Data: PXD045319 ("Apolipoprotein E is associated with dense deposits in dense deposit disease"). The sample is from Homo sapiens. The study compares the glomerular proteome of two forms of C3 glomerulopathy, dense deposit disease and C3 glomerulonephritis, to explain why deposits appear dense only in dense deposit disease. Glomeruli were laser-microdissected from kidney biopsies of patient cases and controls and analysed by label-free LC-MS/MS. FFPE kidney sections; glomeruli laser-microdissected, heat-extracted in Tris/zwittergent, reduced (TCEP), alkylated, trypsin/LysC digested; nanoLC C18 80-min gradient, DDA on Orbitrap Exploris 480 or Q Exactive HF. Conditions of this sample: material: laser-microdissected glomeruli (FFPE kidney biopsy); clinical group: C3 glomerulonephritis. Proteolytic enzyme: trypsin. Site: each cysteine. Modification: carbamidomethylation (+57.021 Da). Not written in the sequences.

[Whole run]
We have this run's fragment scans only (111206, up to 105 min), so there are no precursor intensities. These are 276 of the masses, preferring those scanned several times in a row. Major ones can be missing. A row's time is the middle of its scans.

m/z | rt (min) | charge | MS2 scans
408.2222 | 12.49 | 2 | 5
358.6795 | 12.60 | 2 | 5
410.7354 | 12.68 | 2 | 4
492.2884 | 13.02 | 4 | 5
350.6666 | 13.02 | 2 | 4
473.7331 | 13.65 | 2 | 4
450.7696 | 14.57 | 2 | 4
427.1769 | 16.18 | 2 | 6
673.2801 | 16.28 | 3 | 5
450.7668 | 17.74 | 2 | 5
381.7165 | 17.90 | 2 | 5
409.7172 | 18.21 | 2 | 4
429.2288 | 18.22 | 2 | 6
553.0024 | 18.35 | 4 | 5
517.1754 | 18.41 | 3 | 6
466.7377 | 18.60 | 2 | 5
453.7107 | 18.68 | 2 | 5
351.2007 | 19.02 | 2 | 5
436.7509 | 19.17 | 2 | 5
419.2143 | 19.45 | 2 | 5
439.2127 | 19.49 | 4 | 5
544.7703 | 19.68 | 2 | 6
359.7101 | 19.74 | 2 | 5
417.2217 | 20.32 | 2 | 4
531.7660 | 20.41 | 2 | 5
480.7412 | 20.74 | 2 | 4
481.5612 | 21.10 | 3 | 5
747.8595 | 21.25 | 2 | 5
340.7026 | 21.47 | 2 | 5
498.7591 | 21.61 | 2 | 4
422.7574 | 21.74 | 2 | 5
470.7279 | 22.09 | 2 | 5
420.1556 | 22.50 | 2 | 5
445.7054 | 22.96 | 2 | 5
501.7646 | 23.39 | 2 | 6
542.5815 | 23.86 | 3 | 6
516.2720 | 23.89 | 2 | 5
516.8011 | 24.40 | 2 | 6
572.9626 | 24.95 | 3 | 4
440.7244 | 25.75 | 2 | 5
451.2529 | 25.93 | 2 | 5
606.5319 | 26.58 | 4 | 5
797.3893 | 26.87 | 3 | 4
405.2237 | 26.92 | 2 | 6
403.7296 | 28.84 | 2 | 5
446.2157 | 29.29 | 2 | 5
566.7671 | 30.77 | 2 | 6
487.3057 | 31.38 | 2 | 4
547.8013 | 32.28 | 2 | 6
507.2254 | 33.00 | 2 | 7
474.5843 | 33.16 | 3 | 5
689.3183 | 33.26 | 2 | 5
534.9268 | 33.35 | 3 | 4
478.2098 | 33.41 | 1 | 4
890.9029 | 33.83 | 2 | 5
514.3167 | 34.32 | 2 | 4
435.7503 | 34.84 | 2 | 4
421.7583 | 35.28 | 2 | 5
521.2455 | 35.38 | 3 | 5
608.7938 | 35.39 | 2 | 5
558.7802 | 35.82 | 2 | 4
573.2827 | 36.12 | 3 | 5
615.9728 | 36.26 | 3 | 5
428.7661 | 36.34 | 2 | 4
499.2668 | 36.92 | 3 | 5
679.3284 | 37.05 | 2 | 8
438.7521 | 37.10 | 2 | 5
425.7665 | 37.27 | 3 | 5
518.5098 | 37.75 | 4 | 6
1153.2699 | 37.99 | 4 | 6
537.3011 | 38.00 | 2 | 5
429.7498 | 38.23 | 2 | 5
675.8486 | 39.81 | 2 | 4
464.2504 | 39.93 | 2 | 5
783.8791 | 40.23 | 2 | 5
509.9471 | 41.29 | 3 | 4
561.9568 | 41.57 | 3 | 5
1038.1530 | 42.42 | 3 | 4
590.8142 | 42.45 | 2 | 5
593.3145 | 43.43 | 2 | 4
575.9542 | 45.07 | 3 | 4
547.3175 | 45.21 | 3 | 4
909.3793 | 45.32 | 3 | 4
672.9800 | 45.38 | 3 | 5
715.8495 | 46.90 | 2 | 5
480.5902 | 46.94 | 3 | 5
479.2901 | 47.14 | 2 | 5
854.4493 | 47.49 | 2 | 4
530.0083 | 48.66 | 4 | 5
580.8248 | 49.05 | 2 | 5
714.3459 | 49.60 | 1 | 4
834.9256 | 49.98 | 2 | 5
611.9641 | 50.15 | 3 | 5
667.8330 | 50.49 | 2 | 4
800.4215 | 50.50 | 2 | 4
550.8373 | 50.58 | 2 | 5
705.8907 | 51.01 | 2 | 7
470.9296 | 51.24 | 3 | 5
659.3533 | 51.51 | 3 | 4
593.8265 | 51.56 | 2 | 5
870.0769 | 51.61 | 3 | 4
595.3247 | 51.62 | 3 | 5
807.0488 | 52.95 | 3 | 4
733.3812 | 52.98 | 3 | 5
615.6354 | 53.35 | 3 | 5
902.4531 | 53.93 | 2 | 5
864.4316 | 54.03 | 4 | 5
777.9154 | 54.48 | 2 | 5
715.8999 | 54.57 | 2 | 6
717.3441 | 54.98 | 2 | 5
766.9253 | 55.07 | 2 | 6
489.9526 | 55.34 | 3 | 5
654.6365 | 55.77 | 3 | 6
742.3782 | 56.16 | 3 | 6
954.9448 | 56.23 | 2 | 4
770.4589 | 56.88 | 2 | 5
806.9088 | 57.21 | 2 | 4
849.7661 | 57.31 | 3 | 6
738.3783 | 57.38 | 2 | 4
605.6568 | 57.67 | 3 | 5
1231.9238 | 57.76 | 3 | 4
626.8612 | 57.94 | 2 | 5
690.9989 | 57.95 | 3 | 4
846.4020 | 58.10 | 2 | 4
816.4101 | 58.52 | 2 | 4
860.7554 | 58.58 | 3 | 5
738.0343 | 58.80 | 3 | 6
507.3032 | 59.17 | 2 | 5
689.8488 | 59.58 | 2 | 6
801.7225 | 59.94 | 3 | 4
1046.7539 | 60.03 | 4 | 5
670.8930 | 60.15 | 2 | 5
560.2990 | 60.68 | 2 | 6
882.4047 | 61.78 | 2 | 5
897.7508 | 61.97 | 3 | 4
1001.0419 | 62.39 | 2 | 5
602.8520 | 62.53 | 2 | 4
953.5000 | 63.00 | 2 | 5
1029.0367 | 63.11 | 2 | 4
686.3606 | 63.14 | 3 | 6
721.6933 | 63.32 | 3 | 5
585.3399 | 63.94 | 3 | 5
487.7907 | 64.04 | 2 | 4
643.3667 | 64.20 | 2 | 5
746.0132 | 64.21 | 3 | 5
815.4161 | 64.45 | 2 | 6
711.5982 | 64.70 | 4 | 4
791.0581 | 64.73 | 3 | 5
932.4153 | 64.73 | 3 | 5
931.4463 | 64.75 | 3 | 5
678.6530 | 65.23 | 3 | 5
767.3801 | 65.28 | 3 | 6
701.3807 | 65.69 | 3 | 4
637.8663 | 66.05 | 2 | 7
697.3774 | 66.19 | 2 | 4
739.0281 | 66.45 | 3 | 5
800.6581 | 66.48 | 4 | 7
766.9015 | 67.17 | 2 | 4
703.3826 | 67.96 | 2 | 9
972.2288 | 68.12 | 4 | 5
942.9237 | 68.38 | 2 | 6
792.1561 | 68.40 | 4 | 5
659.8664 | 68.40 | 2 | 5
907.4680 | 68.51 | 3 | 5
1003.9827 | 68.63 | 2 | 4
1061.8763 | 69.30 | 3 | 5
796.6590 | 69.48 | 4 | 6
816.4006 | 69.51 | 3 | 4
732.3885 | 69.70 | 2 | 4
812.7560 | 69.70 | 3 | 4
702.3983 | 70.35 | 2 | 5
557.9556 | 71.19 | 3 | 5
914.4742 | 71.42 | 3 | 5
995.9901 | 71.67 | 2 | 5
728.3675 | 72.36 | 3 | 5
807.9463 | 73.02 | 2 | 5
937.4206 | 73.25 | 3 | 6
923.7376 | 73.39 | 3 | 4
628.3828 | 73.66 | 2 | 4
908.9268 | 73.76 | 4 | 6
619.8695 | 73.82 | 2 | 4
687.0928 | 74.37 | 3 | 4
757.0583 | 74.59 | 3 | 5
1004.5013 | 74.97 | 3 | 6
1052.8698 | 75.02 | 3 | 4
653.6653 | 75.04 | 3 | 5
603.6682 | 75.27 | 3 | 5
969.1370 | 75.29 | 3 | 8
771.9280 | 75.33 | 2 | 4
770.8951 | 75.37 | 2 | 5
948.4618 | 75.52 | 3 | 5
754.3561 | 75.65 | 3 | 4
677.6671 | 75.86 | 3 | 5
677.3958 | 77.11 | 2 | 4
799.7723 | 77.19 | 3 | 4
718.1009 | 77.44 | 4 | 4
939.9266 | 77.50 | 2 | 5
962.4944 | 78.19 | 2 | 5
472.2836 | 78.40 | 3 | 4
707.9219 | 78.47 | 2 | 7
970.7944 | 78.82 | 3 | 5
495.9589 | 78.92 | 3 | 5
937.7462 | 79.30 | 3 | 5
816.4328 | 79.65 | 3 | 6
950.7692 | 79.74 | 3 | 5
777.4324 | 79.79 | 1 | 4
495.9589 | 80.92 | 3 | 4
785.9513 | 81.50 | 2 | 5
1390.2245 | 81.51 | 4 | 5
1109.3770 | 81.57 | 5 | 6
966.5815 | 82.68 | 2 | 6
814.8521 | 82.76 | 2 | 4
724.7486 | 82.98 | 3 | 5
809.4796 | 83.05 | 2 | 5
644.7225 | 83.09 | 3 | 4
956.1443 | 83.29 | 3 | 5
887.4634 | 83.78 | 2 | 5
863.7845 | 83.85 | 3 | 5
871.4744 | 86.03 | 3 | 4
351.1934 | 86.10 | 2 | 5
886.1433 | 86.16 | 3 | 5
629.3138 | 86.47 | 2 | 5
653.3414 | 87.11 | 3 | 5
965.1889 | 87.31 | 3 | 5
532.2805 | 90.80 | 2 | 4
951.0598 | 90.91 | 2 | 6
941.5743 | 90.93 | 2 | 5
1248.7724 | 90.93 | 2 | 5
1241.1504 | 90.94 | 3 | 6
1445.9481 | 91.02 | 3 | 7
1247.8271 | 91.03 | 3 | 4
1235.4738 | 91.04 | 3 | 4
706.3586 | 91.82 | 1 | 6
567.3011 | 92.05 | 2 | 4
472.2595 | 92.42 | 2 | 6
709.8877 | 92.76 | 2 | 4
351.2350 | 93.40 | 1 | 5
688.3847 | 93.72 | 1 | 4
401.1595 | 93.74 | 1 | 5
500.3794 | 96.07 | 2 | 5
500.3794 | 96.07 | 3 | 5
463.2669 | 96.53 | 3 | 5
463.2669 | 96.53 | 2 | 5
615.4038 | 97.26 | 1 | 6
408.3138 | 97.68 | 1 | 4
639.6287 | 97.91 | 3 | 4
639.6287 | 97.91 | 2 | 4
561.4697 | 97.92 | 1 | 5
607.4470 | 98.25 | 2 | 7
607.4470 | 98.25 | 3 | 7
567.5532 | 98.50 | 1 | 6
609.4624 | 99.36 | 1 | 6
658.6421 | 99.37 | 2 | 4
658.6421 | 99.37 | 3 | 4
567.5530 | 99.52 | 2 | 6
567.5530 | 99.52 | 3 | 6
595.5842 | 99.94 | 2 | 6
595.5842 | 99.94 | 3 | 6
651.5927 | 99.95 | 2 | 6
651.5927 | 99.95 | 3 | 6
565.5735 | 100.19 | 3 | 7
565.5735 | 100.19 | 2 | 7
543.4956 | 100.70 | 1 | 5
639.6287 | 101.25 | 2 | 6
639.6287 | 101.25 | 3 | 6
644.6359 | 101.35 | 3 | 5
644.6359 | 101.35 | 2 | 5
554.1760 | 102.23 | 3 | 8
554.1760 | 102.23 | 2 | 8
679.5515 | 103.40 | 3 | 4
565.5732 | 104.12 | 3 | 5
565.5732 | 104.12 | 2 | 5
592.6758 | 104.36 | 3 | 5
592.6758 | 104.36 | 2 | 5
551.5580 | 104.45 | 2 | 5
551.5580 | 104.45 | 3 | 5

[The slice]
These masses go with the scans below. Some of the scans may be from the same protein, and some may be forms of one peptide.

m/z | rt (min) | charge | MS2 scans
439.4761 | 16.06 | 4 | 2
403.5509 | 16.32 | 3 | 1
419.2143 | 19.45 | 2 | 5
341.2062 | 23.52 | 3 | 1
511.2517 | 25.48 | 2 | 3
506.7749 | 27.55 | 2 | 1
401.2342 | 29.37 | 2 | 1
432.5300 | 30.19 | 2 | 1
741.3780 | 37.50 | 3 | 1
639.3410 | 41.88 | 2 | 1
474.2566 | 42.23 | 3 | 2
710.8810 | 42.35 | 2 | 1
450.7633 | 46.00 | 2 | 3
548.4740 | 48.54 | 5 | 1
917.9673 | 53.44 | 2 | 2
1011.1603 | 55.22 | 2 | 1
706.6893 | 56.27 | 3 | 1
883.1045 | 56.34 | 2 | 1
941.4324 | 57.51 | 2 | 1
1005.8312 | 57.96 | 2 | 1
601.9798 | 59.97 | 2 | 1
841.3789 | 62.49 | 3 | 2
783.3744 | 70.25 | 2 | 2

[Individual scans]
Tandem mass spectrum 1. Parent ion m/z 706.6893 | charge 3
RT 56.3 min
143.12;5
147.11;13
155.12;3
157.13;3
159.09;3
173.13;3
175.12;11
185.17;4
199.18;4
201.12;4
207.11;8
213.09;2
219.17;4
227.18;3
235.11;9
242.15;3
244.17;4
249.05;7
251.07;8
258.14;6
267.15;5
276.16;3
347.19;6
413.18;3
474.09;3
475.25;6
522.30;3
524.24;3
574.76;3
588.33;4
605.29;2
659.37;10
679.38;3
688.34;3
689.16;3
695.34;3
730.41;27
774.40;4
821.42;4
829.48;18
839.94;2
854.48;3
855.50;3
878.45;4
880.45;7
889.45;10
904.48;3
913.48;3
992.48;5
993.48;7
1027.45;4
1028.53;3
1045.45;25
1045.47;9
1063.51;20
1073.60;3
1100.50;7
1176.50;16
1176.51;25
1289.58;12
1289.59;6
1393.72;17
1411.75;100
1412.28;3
Proposed peptide: STDHPK(+14.02)YSDMIVAAIQAEK
Certainty: more likely than not
Close rivals: STD(+14.02)HPKYSDMIVAAIQAEK (less likely); STDHPKYSD(+14.02)MIVAAIQAEK (less likely)
From: Histone H1.0 (H1-0, P07305), if the peptide is right
Assigned peaks, assuming the first: y1+ 147.11, internal-VAA 242.15, y2-H2O+ 258.14, y2+ 276.16, y3+ 347.19, y4+ 475.25, y5+ 588.33, internal-PK(+14.02)YSD 605.29, y6+ 659.37, y7+ 730.41, y8+ 829.48, b9-H2O+ 1027.45, b9+ 1045.45, y10+ 1073.60, b10+ 1176.50, b11+ 1289.58

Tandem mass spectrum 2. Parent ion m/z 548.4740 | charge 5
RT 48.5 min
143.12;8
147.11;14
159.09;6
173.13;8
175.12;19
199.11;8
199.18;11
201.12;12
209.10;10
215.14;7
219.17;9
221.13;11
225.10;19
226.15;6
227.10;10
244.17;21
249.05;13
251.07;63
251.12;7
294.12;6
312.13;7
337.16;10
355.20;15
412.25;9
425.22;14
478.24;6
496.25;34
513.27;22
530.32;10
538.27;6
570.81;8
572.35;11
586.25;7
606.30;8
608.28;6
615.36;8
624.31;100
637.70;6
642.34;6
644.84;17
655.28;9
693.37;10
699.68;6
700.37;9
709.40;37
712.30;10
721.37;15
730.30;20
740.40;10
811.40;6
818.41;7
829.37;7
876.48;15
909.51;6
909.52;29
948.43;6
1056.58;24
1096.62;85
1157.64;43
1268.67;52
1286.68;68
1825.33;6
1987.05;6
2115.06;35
Proposed peptide: SHSLAQPPEFDSGVETFSIHAEKPK
Certainty: almost certain
From: Tight junction protein 1 (TJP1, Q07157)
Assigned peaks: y1+ 147.11, internal-SL-CO 173.13, internal-PE-CO 199.11, internal-SL 201.12, internal-HA 209.10, b2+ 225.10, y2-H2O+ 226.15, internal-PE 227.10, y2+ 244.17, b3-H2O+ 294.12, b3+ 312.13, y6++ 355.20, b4+ 425.22, b5-H2O+ 478.24, b5+ 496.25, y10-NH3++ 570.81, y5+ 572.35, b6-H2O+ 606.30, b6+ 624.31, y12++ 693.37, y6+ 709.40, b7+ 721.37, b8+ 818.41, y8+ 909.52, y9+ 1056.58, y10+ 1157.64, y11-H2O+ 1268.67, y11+ 1286.68, y19+ 2115.06

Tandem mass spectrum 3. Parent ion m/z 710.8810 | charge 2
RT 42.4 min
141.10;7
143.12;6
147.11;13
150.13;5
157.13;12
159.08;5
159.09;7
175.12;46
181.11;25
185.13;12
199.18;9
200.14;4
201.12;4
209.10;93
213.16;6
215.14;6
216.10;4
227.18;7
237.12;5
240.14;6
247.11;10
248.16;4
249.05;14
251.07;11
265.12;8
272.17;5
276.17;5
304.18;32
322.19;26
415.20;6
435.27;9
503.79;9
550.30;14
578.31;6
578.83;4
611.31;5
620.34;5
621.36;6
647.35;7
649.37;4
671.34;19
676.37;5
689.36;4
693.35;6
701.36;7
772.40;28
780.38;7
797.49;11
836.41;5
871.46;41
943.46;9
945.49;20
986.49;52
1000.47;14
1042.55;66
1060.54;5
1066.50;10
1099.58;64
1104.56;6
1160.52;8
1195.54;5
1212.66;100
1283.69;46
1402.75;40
Proposed peptide: HALLDVTPNAVDR
Certainty: almost certain
From: Tight junction protein 1 (TJP1, Q07157)
Assigned peaks: internal-AL-CO 157.13, y1+ 175.12, a2+ 181.11, internal-AL 185.13, internal-LL-CO 199.18, internal-VT 201.12, b2+ 209.10, internal-LL 227.18, b3-H2O+ 304.18, b3+ 322.19, b4+ 435.27, b5+ 550.30, b6+ 649.37, y6+ 671.34, y7+ 772.40, y8+ 871.46, y9+ 986.49, y10+ 1099.58, y11+ 1212.66, y12+ 1283.69

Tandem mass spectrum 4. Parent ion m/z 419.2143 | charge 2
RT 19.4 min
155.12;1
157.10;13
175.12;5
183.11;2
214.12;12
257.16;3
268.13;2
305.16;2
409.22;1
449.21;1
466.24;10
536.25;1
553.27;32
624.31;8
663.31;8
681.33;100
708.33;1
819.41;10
Proposed peptide: GVGASGSFR
Certainty: almost certain
From: Histone H1.0 (H1-0, P07305)
Assigned peaks: b2+ 157.10, y1+ 175.12, b3+ 214.12, y5-H2O++ 268.13, y2-NH3+ 305.16, y3+ 409.22, y4-NH3+ 449.21, y4+ 466.24, y5+ 553.27, y6+ 624.31, b8+ 663.31, y7+ 681.33

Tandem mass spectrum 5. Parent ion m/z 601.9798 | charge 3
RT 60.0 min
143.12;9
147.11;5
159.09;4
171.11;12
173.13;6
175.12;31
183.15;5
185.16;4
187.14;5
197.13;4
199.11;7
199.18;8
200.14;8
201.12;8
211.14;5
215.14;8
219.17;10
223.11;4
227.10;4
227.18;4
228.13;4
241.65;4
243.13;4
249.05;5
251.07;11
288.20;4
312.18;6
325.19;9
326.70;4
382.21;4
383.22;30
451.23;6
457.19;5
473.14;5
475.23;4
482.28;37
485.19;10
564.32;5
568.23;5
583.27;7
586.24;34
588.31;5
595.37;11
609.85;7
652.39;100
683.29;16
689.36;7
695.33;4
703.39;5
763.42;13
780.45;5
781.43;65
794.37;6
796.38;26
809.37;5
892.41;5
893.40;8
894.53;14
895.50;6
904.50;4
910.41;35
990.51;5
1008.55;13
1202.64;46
Proposed peptide: TPEEEPLNLEGLVAHR
Certainty: almost certain
From: Tensin-1 (TNS1, Q9HBL0)
Assigned peaks: a2+ 171.11, y1+ 175.12, internal-PL-CO 183.15, b2+ 199.11, internal-LN-CO 200.14, internal-PL 211.14, internal-LE-CO 215.14, internal-PE 227.10, internal-LN 228.13, y4++ 241.65, internal-LE 243.13, y2+ 312.18, internal-PLN 325.19, y6++ 326.70, y7-H2O++ 382.21, y3+ 383.22, b4+ 457.19, y4+ 482.28, internal-PEEE 485.19, b5-H2O+ 568.23, b5+ 586.24, y5+ 595.37, y11++ 609.85, y6+ 652.39, b6+ 683.29, internal-PEEEPL 695.33, y7-H2O+ 763.42, y7+ 781.43, b7+ 796.38, b8-H2O+ 892.41, b8-NH3+ 893.40, b8+ 910.41, y9+ 1008.55

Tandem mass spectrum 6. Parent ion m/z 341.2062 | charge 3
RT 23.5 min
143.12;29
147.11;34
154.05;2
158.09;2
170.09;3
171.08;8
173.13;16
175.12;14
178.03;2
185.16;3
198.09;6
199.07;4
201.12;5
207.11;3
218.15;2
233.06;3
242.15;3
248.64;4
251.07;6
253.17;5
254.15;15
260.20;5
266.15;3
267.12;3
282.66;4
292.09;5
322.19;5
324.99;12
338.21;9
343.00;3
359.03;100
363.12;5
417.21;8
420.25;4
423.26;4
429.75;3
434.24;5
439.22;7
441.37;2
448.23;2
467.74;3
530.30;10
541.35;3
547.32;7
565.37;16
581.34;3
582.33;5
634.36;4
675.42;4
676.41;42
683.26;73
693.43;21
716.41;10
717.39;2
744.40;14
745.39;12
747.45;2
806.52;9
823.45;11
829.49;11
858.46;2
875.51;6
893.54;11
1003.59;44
Proposed peptide: QSIQK(+14.02)YIK
Certainty: highly likely
From: Histone H1.0 (H1-0, P07305)
Assigned peaks: y1+ 147.11, b2-H2O+ 198.09, b2-NH3+ 199.07, y2+ 260.20, y3+ 423.26, internal-QK(+14.02)Y 434.24, b4-H2O+ 439.22, internal-IQK(+14.02)Y 547.32, y4+ 565.37, b5-H2O+ 581.34, b5-NH3+ 582.33, y5-NH3+ 676.41, y5+ 693.43, b6-H2O+ 744.40, b6-NH3+ 745.39, y6+ 806.52, b7+ 875.51, y7+ 893.54

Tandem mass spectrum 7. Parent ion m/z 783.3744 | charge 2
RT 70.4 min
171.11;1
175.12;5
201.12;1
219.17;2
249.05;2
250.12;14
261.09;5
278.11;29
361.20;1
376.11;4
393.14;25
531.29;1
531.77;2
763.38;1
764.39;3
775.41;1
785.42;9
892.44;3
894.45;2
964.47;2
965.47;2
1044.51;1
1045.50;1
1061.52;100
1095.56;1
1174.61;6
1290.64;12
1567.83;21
Proposed peptide: NYDIPAEMTGLWR
Certainty: almost certain
From: Chloride intracellular channel protein 5 (CLIC5, Q9NZA1)
Assigned peaks: y1+ 175.12, a2+ 250.12, b2-NH3+ 261.09, b2+ 278.11, y2+ 361.20, b3-NH3+ 376.11, b3+ 393.14, y7+ 892.44

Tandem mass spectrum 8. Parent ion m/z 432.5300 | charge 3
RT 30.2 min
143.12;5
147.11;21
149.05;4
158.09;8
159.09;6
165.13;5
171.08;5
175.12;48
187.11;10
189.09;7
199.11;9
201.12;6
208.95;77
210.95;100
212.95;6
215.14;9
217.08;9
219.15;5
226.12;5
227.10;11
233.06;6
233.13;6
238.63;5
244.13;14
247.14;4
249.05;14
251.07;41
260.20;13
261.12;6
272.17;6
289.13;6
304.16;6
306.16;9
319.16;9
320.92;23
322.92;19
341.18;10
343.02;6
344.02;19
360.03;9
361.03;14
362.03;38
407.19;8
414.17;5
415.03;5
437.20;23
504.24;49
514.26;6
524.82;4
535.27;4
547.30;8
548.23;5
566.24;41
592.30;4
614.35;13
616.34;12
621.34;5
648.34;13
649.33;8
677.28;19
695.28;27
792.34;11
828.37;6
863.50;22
Proposed peptide: KDPYPEEMMR
Certainty: almost certain
From: Tight junction protein 1 (TJP1, Q07157)
Assigned peaks: y1-NH3+ 158.09, y1+ 175.12, b2-H2O+ 226.12, b2-NH3+ 227.10, b2+ 244.13, y2-NH3+ 289.13, y2+ 306.16, b3+ 341.18, y3+ 437.20, b4+ 504.24, y4-H2O+ 548.23, y4+ 566.24, y5-H2O+ 677.28, y5+ 695.28, y6+ 792.34

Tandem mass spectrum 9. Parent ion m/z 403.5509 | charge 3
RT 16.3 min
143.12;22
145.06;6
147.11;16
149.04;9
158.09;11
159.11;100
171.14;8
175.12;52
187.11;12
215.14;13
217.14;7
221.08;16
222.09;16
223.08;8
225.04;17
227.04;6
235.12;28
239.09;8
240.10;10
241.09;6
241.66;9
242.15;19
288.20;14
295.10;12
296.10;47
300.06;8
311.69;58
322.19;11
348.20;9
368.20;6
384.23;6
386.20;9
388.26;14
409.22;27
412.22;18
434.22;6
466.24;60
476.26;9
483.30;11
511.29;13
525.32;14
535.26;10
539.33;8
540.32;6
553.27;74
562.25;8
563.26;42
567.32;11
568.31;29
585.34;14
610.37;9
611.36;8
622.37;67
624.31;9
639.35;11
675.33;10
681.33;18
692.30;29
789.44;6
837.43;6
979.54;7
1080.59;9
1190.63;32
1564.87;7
Compared with scan 4, this peptide measures about 371.22 Da heavier. The peaks in common include that scan's y1+, y3+, y4+, y5+, y6+ and y7+. Shifted by that mass: scan 4's b3+ to 585.34 (b6+ here).
Proposed peptide: QTK(+14.02)GVGASGSFR
Certainty: highly likely
From: Histone H1.0 (H1-0, P07305)
Assigned peaks: y1-NH3+ 158.09, y1+ 175.12, y2+ 322.19, y3+ 409.22, b4-NH3+ 412.22, y4+ 466.24, b5-NH3+ 511.29, y5-H2O+ 535.26, y5+ 553.27, b6-H2O+ 567.32, b6-NH3+ 568.31, b6+ 585.34, y6+ 624.31, b7-NH3+ 639.35, y7+ 681.33, y9+ 837.43, y10+ 979.54, y11+ 1080.59

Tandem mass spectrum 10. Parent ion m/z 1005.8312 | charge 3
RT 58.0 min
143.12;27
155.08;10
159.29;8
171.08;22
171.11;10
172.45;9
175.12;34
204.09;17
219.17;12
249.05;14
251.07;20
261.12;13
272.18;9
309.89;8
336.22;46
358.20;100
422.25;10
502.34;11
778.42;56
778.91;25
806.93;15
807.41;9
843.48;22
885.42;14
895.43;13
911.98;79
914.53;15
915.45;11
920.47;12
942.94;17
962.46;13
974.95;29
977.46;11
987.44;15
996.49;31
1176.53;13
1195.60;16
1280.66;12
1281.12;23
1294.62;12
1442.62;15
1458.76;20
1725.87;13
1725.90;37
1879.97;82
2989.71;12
Proposed peptide: GLDGP(+15.99)P(+15.99)GPDGLQGPP(+15.99)GPP(+15.99)GTSSVAHGFLITR
Certainty: less likely
From: Collagen alpha-5(IV) chain (COL4A5, P29400), if the peptide is right
Assigned peaks: a2+ 143.12, internal-GP 155.08, internal-GP(+15.99) 171.08, b2+ 171.11, y1+ 175.12, y7++ 422.25, y4+ 502.34, y15++ 778.42, y16++ 806.93, y7+ 843.48, y18++ 911.98, y8+ 914.53, b13-NH3+ 1176.53, y24++ 1195.60, y26++ 1280.66, y14+ 1458.76, y17+ 1725.90, y19+ 1879.97

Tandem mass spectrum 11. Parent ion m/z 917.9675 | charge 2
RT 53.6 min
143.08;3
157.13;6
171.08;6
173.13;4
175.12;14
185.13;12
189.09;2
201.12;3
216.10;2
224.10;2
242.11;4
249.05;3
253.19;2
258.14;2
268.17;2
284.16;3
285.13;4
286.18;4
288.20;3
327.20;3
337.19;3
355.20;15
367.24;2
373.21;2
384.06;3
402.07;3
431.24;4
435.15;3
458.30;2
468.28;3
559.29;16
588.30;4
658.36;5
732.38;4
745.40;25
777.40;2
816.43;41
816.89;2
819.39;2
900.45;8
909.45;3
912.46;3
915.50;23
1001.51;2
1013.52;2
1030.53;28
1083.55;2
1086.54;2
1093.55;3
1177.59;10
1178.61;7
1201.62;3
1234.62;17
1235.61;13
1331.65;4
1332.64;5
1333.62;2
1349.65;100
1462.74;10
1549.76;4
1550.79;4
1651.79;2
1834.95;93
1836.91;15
Proposed peptide: IATSLDGFDVASVQQQR
Certainty: almost certain
From: Perilipin-3 (PLIN3, O60664)
Assigned peaks: a2+ 157.13, internal-TS-H2O 171.08, internal-SL-CO 173.13, y1+ 175.12, b2+ 185.13, internal-TS 189.09, internal-SL 201.12, internal-VAS 258.14, b3-H2O+ 268.17, b3+ 286.18, b4-H2O+ 355.20, b4+ 373.21, y3+ 431.24, internal-DGFD 435.15, b5-H2O+ 468.28, y4+ 559.29, y5+ 658.36, y6+ 745.40, y7+ 816.43, precursor-NH3++ 909.45, y8+ 915.50, y9+ 1030.53, y11+ 1234.62, y12-H2O+ 1331.65, y12+ 1349.65, y13+ 1462.74, y14+ 1549.76

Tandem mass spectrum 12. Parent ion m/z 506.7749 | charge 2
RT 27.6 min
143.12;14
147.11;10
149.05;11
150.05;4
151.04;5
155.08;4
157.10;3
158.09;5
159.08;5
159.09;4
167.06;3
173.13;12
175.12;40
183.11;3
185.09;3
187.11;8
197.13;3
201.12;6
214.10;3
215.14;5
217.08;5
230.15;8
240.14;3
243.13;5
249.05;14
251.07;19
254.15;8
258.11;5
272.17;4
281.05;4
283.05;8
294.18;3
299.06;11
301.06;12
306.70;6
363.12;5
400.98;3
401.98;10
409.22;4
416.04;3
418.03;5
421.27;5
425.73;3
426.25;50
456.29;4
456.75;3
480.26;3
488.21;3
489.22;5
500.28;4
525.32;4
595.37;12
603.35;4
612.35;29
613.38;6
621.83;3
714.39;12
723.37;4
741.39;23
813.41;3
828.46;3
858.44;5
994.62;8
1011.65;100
Proposed peptide: ASLESVPPGR
Certainty: almost certain
From: Tensin-1 (TNS1, Q9HBL0)
Assigned peaks: y1-NH3+ 158.09, b2+ 159.08, y1+ 175.12, b3-H2O+ 254.15, internal-VPP 294.18, y4-NH3+ 409.22, y4+ 426.25, y5+ 525.32, y6+ 612.35, y7-H2O+ 723.37, y7+ 741.39

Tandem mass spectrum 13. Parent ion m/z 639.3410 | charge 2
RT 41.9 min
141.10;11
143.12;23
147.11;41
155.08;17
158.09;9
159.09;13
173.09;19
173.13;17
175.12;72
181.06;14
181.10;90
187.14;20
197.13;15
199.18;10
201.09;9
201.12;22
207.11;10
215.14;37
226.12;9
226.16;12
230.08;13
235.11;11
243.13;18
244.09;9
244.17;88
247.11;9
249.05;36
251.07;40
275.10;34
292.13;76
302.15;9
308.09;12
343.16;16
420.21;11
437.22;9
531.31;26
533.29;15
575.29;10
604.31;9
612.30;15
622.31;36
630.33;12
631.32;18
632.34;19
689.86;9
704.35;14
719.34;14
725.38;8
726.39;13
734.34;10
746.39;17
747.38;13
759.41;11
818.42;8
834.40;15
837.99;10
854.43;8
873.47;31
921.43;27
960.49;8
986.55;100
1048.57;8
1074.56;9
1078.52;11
Proposed peptide: YQINN(+0.98)ISTVPK
Certainty: more likely than not
Close rivals: YQIN(+0.98)NISTVPK (less likely)
From: Tight junction protein 1 (TJP1, Q07157)
Assigned peaks, assuming the first: y1+ 147.11, y2-H2O+ 226.16, y2+ 244.17, b2-NH3+ 275.10, b2+ 292.13, internal-INN(+0.98) 343.16, y5+ 531.31, b7+ 834.40, y8+ 873.47, y9+ 986.55

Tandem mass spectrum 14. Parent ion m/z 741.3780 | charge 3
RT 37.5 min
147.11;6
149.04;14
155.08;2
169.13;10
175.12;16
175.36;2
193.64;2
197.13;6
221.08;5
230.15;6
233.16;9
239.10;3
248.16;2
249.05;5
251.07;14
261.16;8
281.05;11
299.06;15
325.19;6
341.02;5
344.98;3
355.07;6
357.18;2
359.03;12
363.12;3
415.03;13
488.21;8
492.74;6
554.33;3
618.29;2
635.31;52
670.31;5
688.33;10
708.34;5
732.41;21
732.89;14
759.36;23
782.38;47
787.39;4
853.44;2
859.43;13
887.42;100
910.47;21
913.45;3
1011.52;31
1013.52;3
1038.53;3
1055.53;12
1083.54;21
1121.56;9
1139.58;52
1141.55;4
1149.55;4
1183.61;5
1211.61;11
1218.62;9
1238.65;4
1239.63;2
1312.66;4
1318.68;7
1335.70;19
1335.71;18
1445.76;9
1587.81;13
Proposed peptide: SREDLSAQPVQTKFPAYER
Certainty: almost certain
From: Tight junction protein 1 (TJP1, Q07157)
Assigned peaks: internal-PV-CO 169.13, y1+ 175.12, internal-PV 197.13, internal-TK 230.15, internal-QPV 325.19, b4+ 488.21, b9++ 492.74, internal-PVQTK 554.33, y5-NH3+ 618.29, y5+ 635.31, b6-H2O+ 670.31, b6+ 688.33, b7+ 759.36, y6+ 782.38, a8+ 859.43, b8+ 887.42, y7+ 910.47, y8+ 1011.52, b10+ 1083.54, y9-H2O+ 1121.56, y9+ 1139.58, b11+ 1211.61, y10+ 1238.65, b12+ 1312.66, y11-NH3+ 1318.68, y11+ 1335.70, y12-H2O+ 1445.76, b14+ 1587.81

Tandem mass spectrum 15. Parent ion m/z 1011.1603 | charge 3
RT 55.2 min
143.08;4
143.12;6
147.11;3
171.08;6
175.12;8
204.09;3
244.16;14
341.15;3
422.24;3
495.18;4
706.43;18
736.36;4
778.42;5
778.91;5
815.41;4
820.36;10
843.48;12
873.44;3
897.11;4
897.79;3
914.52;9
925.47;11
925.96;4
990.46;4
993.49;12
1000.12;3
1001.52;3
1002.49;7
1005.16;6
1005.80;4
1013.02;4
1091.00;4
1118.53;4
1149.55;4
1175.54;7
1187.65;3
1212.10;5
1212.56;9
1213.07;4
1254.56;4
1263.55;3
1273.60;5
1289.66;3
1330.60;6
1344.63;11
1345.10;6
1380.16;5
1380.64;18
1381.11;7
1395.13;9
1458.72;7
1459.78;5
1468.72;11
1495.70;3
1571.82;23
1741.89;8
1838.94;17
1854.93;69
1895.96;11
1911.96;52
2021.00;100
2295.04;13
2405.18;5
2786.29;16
Proposed peptide: GLDGPP(+15.99)GP(+15.99)DGLQGPP(+15.99)GP(+15.99)P(+15.99)GTSSVAHGFLITR
Certainty: less likely
Close rivals: GLDGP(+15.99)P(+15.99)GPDGLQGPP(+15.99)GP(+15.99)P(+15.99)GTSSVAHGFLITR (less likely)
From: Collagen alpha-5(IV) chain (COL4A5, P29400), if the peptide is right
Assigned peaks, assuming the first: a2+ 143.12, y1+ 175.12, internal-GP(+15.99)P(+15.99)G 341.15, y7++ 422.24, y6+ 706.43, b9-H2O+ 820.36, y7+ 843.48, y8+ 914.52, b11-H2O+ 990.46, precursor-H2O+++ 1005.16, b12-H2O+ 1118.53, b13-H2O+ 1175.54, y11+ 1187.65, y15+ 1571.82, y17+ 1741.89, y18+ 1838.94, y19+ 1895.96, y24-NH3+ 2405.18

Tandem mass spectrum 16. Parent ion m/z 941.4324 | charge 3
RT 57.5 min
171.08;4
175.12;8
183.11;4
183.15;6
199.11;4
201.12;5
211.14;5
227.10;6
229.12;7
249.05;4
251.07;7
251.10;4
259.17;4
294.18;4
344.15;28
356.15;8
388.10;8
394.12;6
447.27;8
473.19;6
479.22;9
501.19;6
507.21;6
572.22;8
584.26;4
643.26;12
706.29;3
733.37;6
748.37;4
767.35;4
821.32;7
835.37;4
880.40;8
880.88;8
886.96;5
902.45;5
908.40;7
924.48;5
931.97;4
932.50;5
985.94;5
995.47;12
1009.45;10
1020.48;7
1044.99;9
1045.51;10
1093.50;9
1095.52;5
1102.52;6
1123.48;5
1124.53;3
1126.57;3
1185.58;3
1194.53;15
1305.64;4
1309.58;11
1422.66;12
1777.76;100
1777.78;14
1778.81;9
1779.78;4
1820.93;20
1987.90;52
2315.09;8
Proposed peptide: LDDYLNTPLPEEIDANTCGEDKGSR
Certainty: almost certain
From: Chloride intracellular channel protein 5 (CLIC5, Q9NZA1)
Assigned peaks: y1+ 175.12, internal-PL-CO 183.15, internal-TP 199.11, a2+ 201.12, internal-PL 211.14, internal-PE 227.10, b2+ 229.12, b3+ 344.15, internal-PEE 356.15, internal-DDY 394.12, y4+ 447.27, a4+ 479.22, b4+ 507.21, internal-PEEID 584.26, y7+ 748.37, y14-H2O++ 767.35, b7+ 835.37, y16-H2O++ 880.40, y16-NH3++ 880.88, y8+ 908.40, y18-NH3++ 985.94, y9+ 1009.45, y19++ 1044.99, b9+ 1045.51, y20-NH3++ 1093.50, y10+ 1123.48, y11+ 1194.53, y12+ 1309.58, y13+ 1422.66, y16+ 1777.76, y18+ 1987.90

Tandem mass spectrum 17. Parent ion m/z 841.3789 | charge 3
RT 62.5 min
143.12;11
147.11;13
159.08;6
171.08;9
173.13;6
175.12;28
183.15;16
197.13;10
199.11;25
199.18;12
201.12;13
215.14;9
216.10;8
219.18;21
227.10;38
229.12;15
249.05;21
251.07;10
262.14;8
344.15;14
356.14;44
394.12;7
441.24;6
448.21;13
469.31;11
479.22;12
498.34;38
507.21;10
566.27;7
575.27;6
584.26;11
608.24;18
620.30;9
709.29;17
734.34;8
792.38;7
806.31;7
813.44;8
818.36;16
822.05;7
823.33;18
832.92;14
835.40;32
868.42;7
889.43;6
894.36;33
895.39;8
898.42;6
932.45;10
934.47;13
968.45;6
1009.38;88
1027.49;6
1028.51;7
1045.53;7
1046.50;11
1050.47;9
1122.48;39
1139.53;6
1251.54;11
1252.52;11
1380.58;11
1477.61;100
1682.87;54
Against scan 16, this peptide measures about 300.16 Da lighter. Recurring here: scan 16's b2+, b3+, b4+ and b9+. Moved by the same mass: that scan's y4+ to 147.11 (y1+ here), y7+ to 448.21 (y4+ here), y8+ to 608.24 (y5+ here), y9+ to 709.29 (y6+ here), y10+ to 823.33 (y7+ here).
Proposed peptide: LDDYLNTPLPEEIDANTCGEDK
Certainty: almost certain
From: Chloride intracellular channel protein 5 (CLIC5, Q9NZA1)
Assigned peaks: y1+ 147.11, internal-TP 199.11, a2+ 201.12, internal-NT 216.10, internal-PE 227.10, b2+ 229.12, y2+ 262.14, b3+ 344.15, y4+ 448.21, a4+ 479.22, b4+ 507.21, internal-PEEID 584.26, y5+ 608.24, b5+ 620.30, y6+ 709.29, b6+ 734.34, y7-NH3+ 806.31, b7-NH3+ 818.36, y7+ 823.33, b7+ 835.40, y8+ 894.36, b8+ 932.45, y9+ 1009.38, b9-H2O+ 1027.49, b9-NH3+ 1028.51, b9+ 1045.53, y10+ 1122.48, y11+ 1251.54, y12+ 1380.58, y13+ 1477.61

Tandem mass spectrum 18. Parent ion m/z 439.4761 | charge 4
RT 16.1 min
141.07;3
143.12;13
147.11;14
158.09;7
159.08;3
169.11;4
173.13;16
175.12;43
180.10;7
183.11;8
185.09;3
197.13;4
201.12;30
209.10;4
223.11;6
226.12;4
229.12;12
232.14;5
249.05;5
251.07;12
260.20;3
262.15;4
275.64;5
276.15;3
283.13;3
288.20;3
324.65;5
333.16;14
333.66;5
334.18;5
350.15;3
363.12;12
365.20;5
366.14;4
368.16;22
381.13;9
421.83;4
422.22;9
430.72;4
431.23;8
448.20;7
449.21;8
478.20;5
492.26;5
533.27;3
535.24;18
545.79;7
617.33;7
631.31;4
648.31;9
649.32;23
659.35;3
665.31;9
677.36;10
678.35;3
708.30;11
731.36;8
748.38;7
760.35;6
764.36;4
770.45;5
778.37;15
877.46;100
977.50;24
Proposed peptide: RAHGQDLGTAGSCLRR
Certainty: highly likely
From: Collagen alpha-5(IV) chain (COL4A5, P29400)
Assigned peaks: y1-NH3+ 158.09, y1+ 175.12, b3++ 183.11, b5++ 275.64, b6-NH3++ 324.65, b6++ 333.16, b3+ 365.20, b4+ 422.22, y10++ 545.79, b6+ 665.31, y6-NH3+ 731.36, y6+ 748.38, y9+ 977.50

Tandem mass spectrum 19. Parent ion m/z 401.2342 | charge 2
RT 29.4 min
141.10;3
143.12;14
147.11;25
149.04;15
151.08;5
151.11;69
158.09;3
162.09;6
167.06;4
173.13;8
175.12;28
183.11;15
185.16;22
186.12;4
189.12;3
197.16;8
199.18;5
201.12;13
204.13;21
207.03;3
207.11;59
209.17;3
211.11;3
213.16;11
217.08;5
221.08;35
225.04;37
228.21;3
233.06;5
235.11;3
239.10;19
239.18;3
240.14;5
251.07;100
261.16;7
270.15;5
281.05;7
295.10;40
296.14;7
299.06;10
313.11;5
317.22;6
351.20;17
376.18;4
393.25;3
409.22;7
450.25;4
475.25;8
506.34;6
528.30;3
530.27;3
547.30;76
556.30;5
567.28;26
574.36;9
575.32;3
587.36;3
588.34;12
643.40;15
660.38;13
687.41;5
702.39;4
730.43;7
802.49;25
Proposed peptide: ASHIFVK
Certainty: highly likely
From: Tight junction protein 1 (TJP1, Q07157)
Assigned peaks: y1+ 147.11, b3+ 296.14, y3+ 393.25, b4+ 409.22, y4+ 506.34, a5+ 528.30, b5+ 556.30, y5+ 643.40, y6+ 730.43

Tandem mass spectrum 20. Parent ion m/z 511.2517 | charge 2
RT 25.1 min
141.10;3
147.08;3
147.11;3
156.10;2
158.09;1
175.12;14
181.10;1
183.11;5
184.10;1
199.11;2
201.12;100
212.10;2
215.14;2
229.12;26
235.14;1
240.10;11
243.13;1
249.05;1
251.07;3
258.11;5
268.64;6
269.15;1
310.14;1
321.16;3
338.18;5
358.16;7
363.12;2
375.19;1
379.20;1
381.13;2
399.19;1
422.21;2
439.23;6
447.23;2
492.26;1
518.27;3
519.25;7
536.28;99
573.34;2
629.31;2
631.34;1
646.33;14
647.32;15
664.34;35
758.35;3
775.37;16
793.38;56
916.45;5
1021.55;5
Proposed peptide: DLEQPTYR
Certainty: almost certain
From: Tight junction protein 1 (TJP1, Q07157)
Assigned peaks: y1-NH3+ 158.09, y1+ 175.12, internal-PT-H2O 181.10, internal-PT 199.11, a2+ 201.12, internal-LE-CO 215.14, b2+ 229.12, internal-EQ-H2O 240.10, internal-LE 243.13, internal-EQ 258.11, y4++ 268.64, y2-NH3+ 321.16, y2+ 338.18, b3+ 358.16, y3-NH3+ 422.21, y3+ 439.23, y4-H2O+ 518.27, y4-NH3+ 519.25, y4+ 536.28, y5-H2O+ 646.33, y5-NH3+ 647.32, y5+ 664.34, y6-H2O+ 775.37, y6+ 793.38

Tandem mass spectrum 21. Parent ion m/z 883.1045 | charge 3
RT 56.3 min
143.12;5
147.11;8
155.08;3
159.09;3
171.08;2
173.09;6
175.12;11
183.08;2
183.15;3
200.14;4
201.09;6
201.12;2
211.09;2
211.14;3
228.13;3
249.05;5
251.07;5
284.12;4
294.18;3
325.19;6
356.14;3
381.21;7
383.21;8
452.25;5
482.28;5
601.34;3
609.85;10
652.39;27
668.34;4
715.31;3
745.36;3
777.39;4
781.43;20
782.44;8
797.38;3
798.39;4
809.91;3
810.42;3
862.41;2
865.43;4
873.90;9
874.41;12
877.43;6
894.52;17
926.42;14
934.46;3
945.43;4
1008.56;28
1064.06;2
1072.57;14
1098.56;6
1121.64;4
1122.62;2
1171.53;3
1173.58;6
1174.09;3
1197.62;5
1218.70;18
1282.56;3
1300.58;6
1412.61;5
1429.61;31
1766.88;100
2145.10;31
Against scan 5, this peptide measures about 843.37 Da heavier. Recurring here: that scan's y1+, y3+, y4+, y6+, y7+, y9+ and y11++. Shifted by that mass: that scan's b4+ to 1300.58 (b12+ here), b5+ to 1429.61 (b13+ here).
Proposed peptide: EATSDPSRTPEEEPLNLEGLVAHR
Certainty: almost certain
From: Tensin-1 (TNS1, Q9HBL0)
Assigned peaks: a2+ 173.09, y1+ 175.12, b2-H2O+ 183.08, internal-PL-CO 183.15, internal-LN-CO 200.14, b2+ 201.09, internal-PL 211.14, internal-LN 228.13, b3-H2O+ 284.12, internal-PLN 325.19, internal-PEE 356.14, y3+ 383.21, y4+ 482.28, y11-NH3++ 601.34, y11++ 609.85, y6+ 652.39, b13++ 715.31, y7+ 781.43, precursor-NH3+++ 877.43, y8+ 894.52, b9+ 945.43, y9+ 1008.56, y19-NH3++ 1064.06, y19++ 1072.57, y10+ 1121.64, b11+ 1171.53, y21++ 1173.58, y11+ 1218.70, b12-H2O+ 1282.56, b12+ 1300.58, b13-NH3+ 1412.61, b13+ 1429.61

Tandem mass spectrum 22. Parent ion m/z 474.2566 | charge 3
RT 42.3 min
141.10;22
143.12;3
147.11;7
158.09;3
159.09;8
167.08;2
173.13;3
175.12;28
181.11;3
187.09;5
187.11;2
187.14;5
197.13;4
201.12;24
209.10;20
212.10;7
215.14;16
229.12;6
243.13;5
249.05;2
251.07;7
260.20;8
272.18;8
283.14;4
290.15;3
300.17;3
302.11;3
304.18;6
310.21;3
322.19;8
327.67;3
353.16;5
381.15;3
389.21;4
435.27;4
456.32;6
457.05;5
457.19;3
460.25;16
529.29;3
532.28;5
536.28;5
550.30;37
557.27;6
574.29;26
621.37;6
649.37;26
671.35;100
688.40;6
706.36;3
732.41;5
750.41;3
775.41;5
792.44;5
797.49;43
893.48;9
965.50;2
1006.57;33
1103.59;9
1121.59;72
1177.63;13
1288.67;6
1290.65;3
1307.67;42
Same neutral mass as scan 3, at another charge and at about the same time. Shared peaks include that scan's b2+, b3+, b4+, b5+, b6+, y1+ and y6+.
Proposed peptide: HALLDVTPNAVDR
Certainty: almost certain
From: Tight junction protein 1 (TJP1, Q07157)
Assigned peaks: y1-NH3+ 158.09, internal-VT-CO 173.13, y1+ 175.12, a2+ 181.11, internal-VT 201.12, b2+ 209.10, internal-PN 212.10, internal-LD 229.12, internal-PNA 283.14, y2+ 290.15, b3-H2O+ 304.18, b3+ 322.19, y6-NH3++ 327.67, y3+ 389.21, b4+ 435.27, y4+ 460.25, b5-H2O+ 532.28, b5+ 550.30, y5-NH3+ 557.27, y5+ 574.29, a6+ 621.37, b6+ 649.37, y6+ 671.35, b7-H2O+ 732.41, b7+ 750.41

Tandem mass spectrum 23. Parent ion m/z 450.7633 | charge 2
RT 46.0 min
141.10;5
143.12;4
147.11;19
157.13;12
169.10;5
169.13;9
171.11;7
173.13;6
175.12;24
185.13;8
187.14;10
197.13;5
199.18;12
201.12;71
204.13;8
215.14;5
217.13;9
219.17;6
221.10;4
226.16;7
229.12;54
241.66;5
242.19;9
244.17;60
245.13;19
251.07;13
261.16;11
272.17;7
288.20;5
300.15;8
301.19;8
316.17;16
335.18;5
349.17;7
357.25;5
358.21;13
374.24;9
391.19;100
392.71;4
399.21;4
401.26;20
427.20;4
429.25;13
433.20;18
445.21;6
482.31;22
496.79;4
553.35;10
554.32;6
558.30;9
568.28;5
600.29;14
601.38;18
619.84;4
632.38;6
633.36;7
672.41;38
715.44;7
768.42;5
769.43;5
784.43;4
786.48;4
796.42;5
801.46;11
Proposed peptide: VEAPFIPK
Certainty: almost certain
From: cAMP-dependent protein kinase catalytic subunit alpha (PRKACA, P17612) (or a close relative)
Assigned peaks: y1+ 147.11, a2+ 201.12, y2-H2O+ 226.16, b2+ 229.12, y2+ 244.17, b3+ 300.15, y5++ 301.19, internal-APF 316.17, y3+ 357.25, internal-PFI 358.21, internal-APFI 429.25, internal-EAPF 445.21, y5+ 601.38, y6+ 672.41, y7-NH3+ 784.43, y7+ 801.46

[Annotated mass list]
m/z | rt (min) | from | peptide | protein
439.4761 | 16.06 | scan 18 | RAHGQDLGTAGSCLRR | COL4A5
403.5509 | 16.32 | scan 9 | QTK(+14.02)GVGASGSFR | H1-0
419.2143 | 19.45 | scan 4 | GVGASGSFR | H1-0
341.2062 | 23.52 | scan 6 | QSIQK(+14.02)YIK | H1-0
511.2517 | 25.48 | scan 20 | DLEQPTYR | TJP1
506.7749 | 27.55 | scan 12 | ASLESVPPGR | TNS1
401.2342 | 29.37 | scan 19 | ASHIFVK | TJP1
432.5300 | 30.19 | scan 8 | KDPYPEEMMR | TJP1
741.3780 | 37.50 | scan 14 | SREDLSAQPVQTKFPAYER | TJP1
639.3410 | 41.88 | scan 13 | YQINN(+0.98)ISTVPK (site uncertain) | TJP1
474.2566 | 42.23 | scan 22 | HALLDVTPNAVDR | TJP1
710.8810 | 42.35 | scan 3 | HALLDVTPNAVDR | TJP1
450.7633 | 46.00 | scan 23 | VEAPFIPK | PRKACA (or a close relative)
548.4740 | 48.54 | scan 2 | SHSLAQPPEFDSGVETFSIHAEKPK | TJP1
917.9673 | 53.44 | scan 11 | IATSLDGFDVASVQQQR | PLIN3
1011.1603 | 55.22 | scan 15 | GLDGPP(+15.99)GP(+15.99)DGLQGPP(+15.99)GP(+15.99)P(+15.99)GTSSVAHGFLITR (only a guess) | COL4A5, if the peptide is right
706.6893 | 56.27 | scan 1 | STDHPK(+14.02)YSDMIVAAIQAEK (uncertain) | H1-0, if the peptide is right
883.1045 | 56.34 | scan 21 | EATSDPSRTPEEEPLNLEGLVAHR | TNS1
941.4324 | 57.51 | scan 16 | LDDYLNTPLPEEIDANTCGEDKGSR | CLIC5
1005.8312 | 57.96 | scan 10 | GLDGP(+15.99)P(+15.99)GPDGLQGPP(+15.99)GPP(+15.99)GTSSVAHGFLITR (only a guess) | COL4A5, if the peptide is right
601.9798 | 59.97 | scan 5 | TPEEEPLNLEGLVAHR | TNS1
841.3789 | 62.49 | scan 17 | LDDYLNTPLPEEIDANTCGEDK | CLIC5
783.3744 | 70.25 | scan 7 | NYDIPAEMTGLWR | CLIC5

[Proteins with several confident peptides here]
- Scans 2, 3, 8, 13, 14, 19, 20 and 22: 7 peptides of Tight junction protein 1 (TJP1, Q07157). These scans cover residues 203-209, 617-635, 703-715, 1005-1014, 1053-1060 and 1577-1612 of its 1748 residues.
- Scans 4, 6 and 9: 3 peptides of Histone H1.0 (H1-0, P07305). These scans cover residues 48-55 and 83-94 of its 194 residues. Scan 1 may belong here too.
- Scans 5, 12 and 21: 3 peptides of Tensin-1 (TNS1, Q9HBL0). These scans cover residues 907-916 and 977-1000 of its 1839 residues.
- Scans 7, 16 and 17: 3 peptides of Chloride intracellular channel protein 5 (CLIC5, Q9NZA1). These scans cover residues 307-331 and 363-375 of its 410 residues.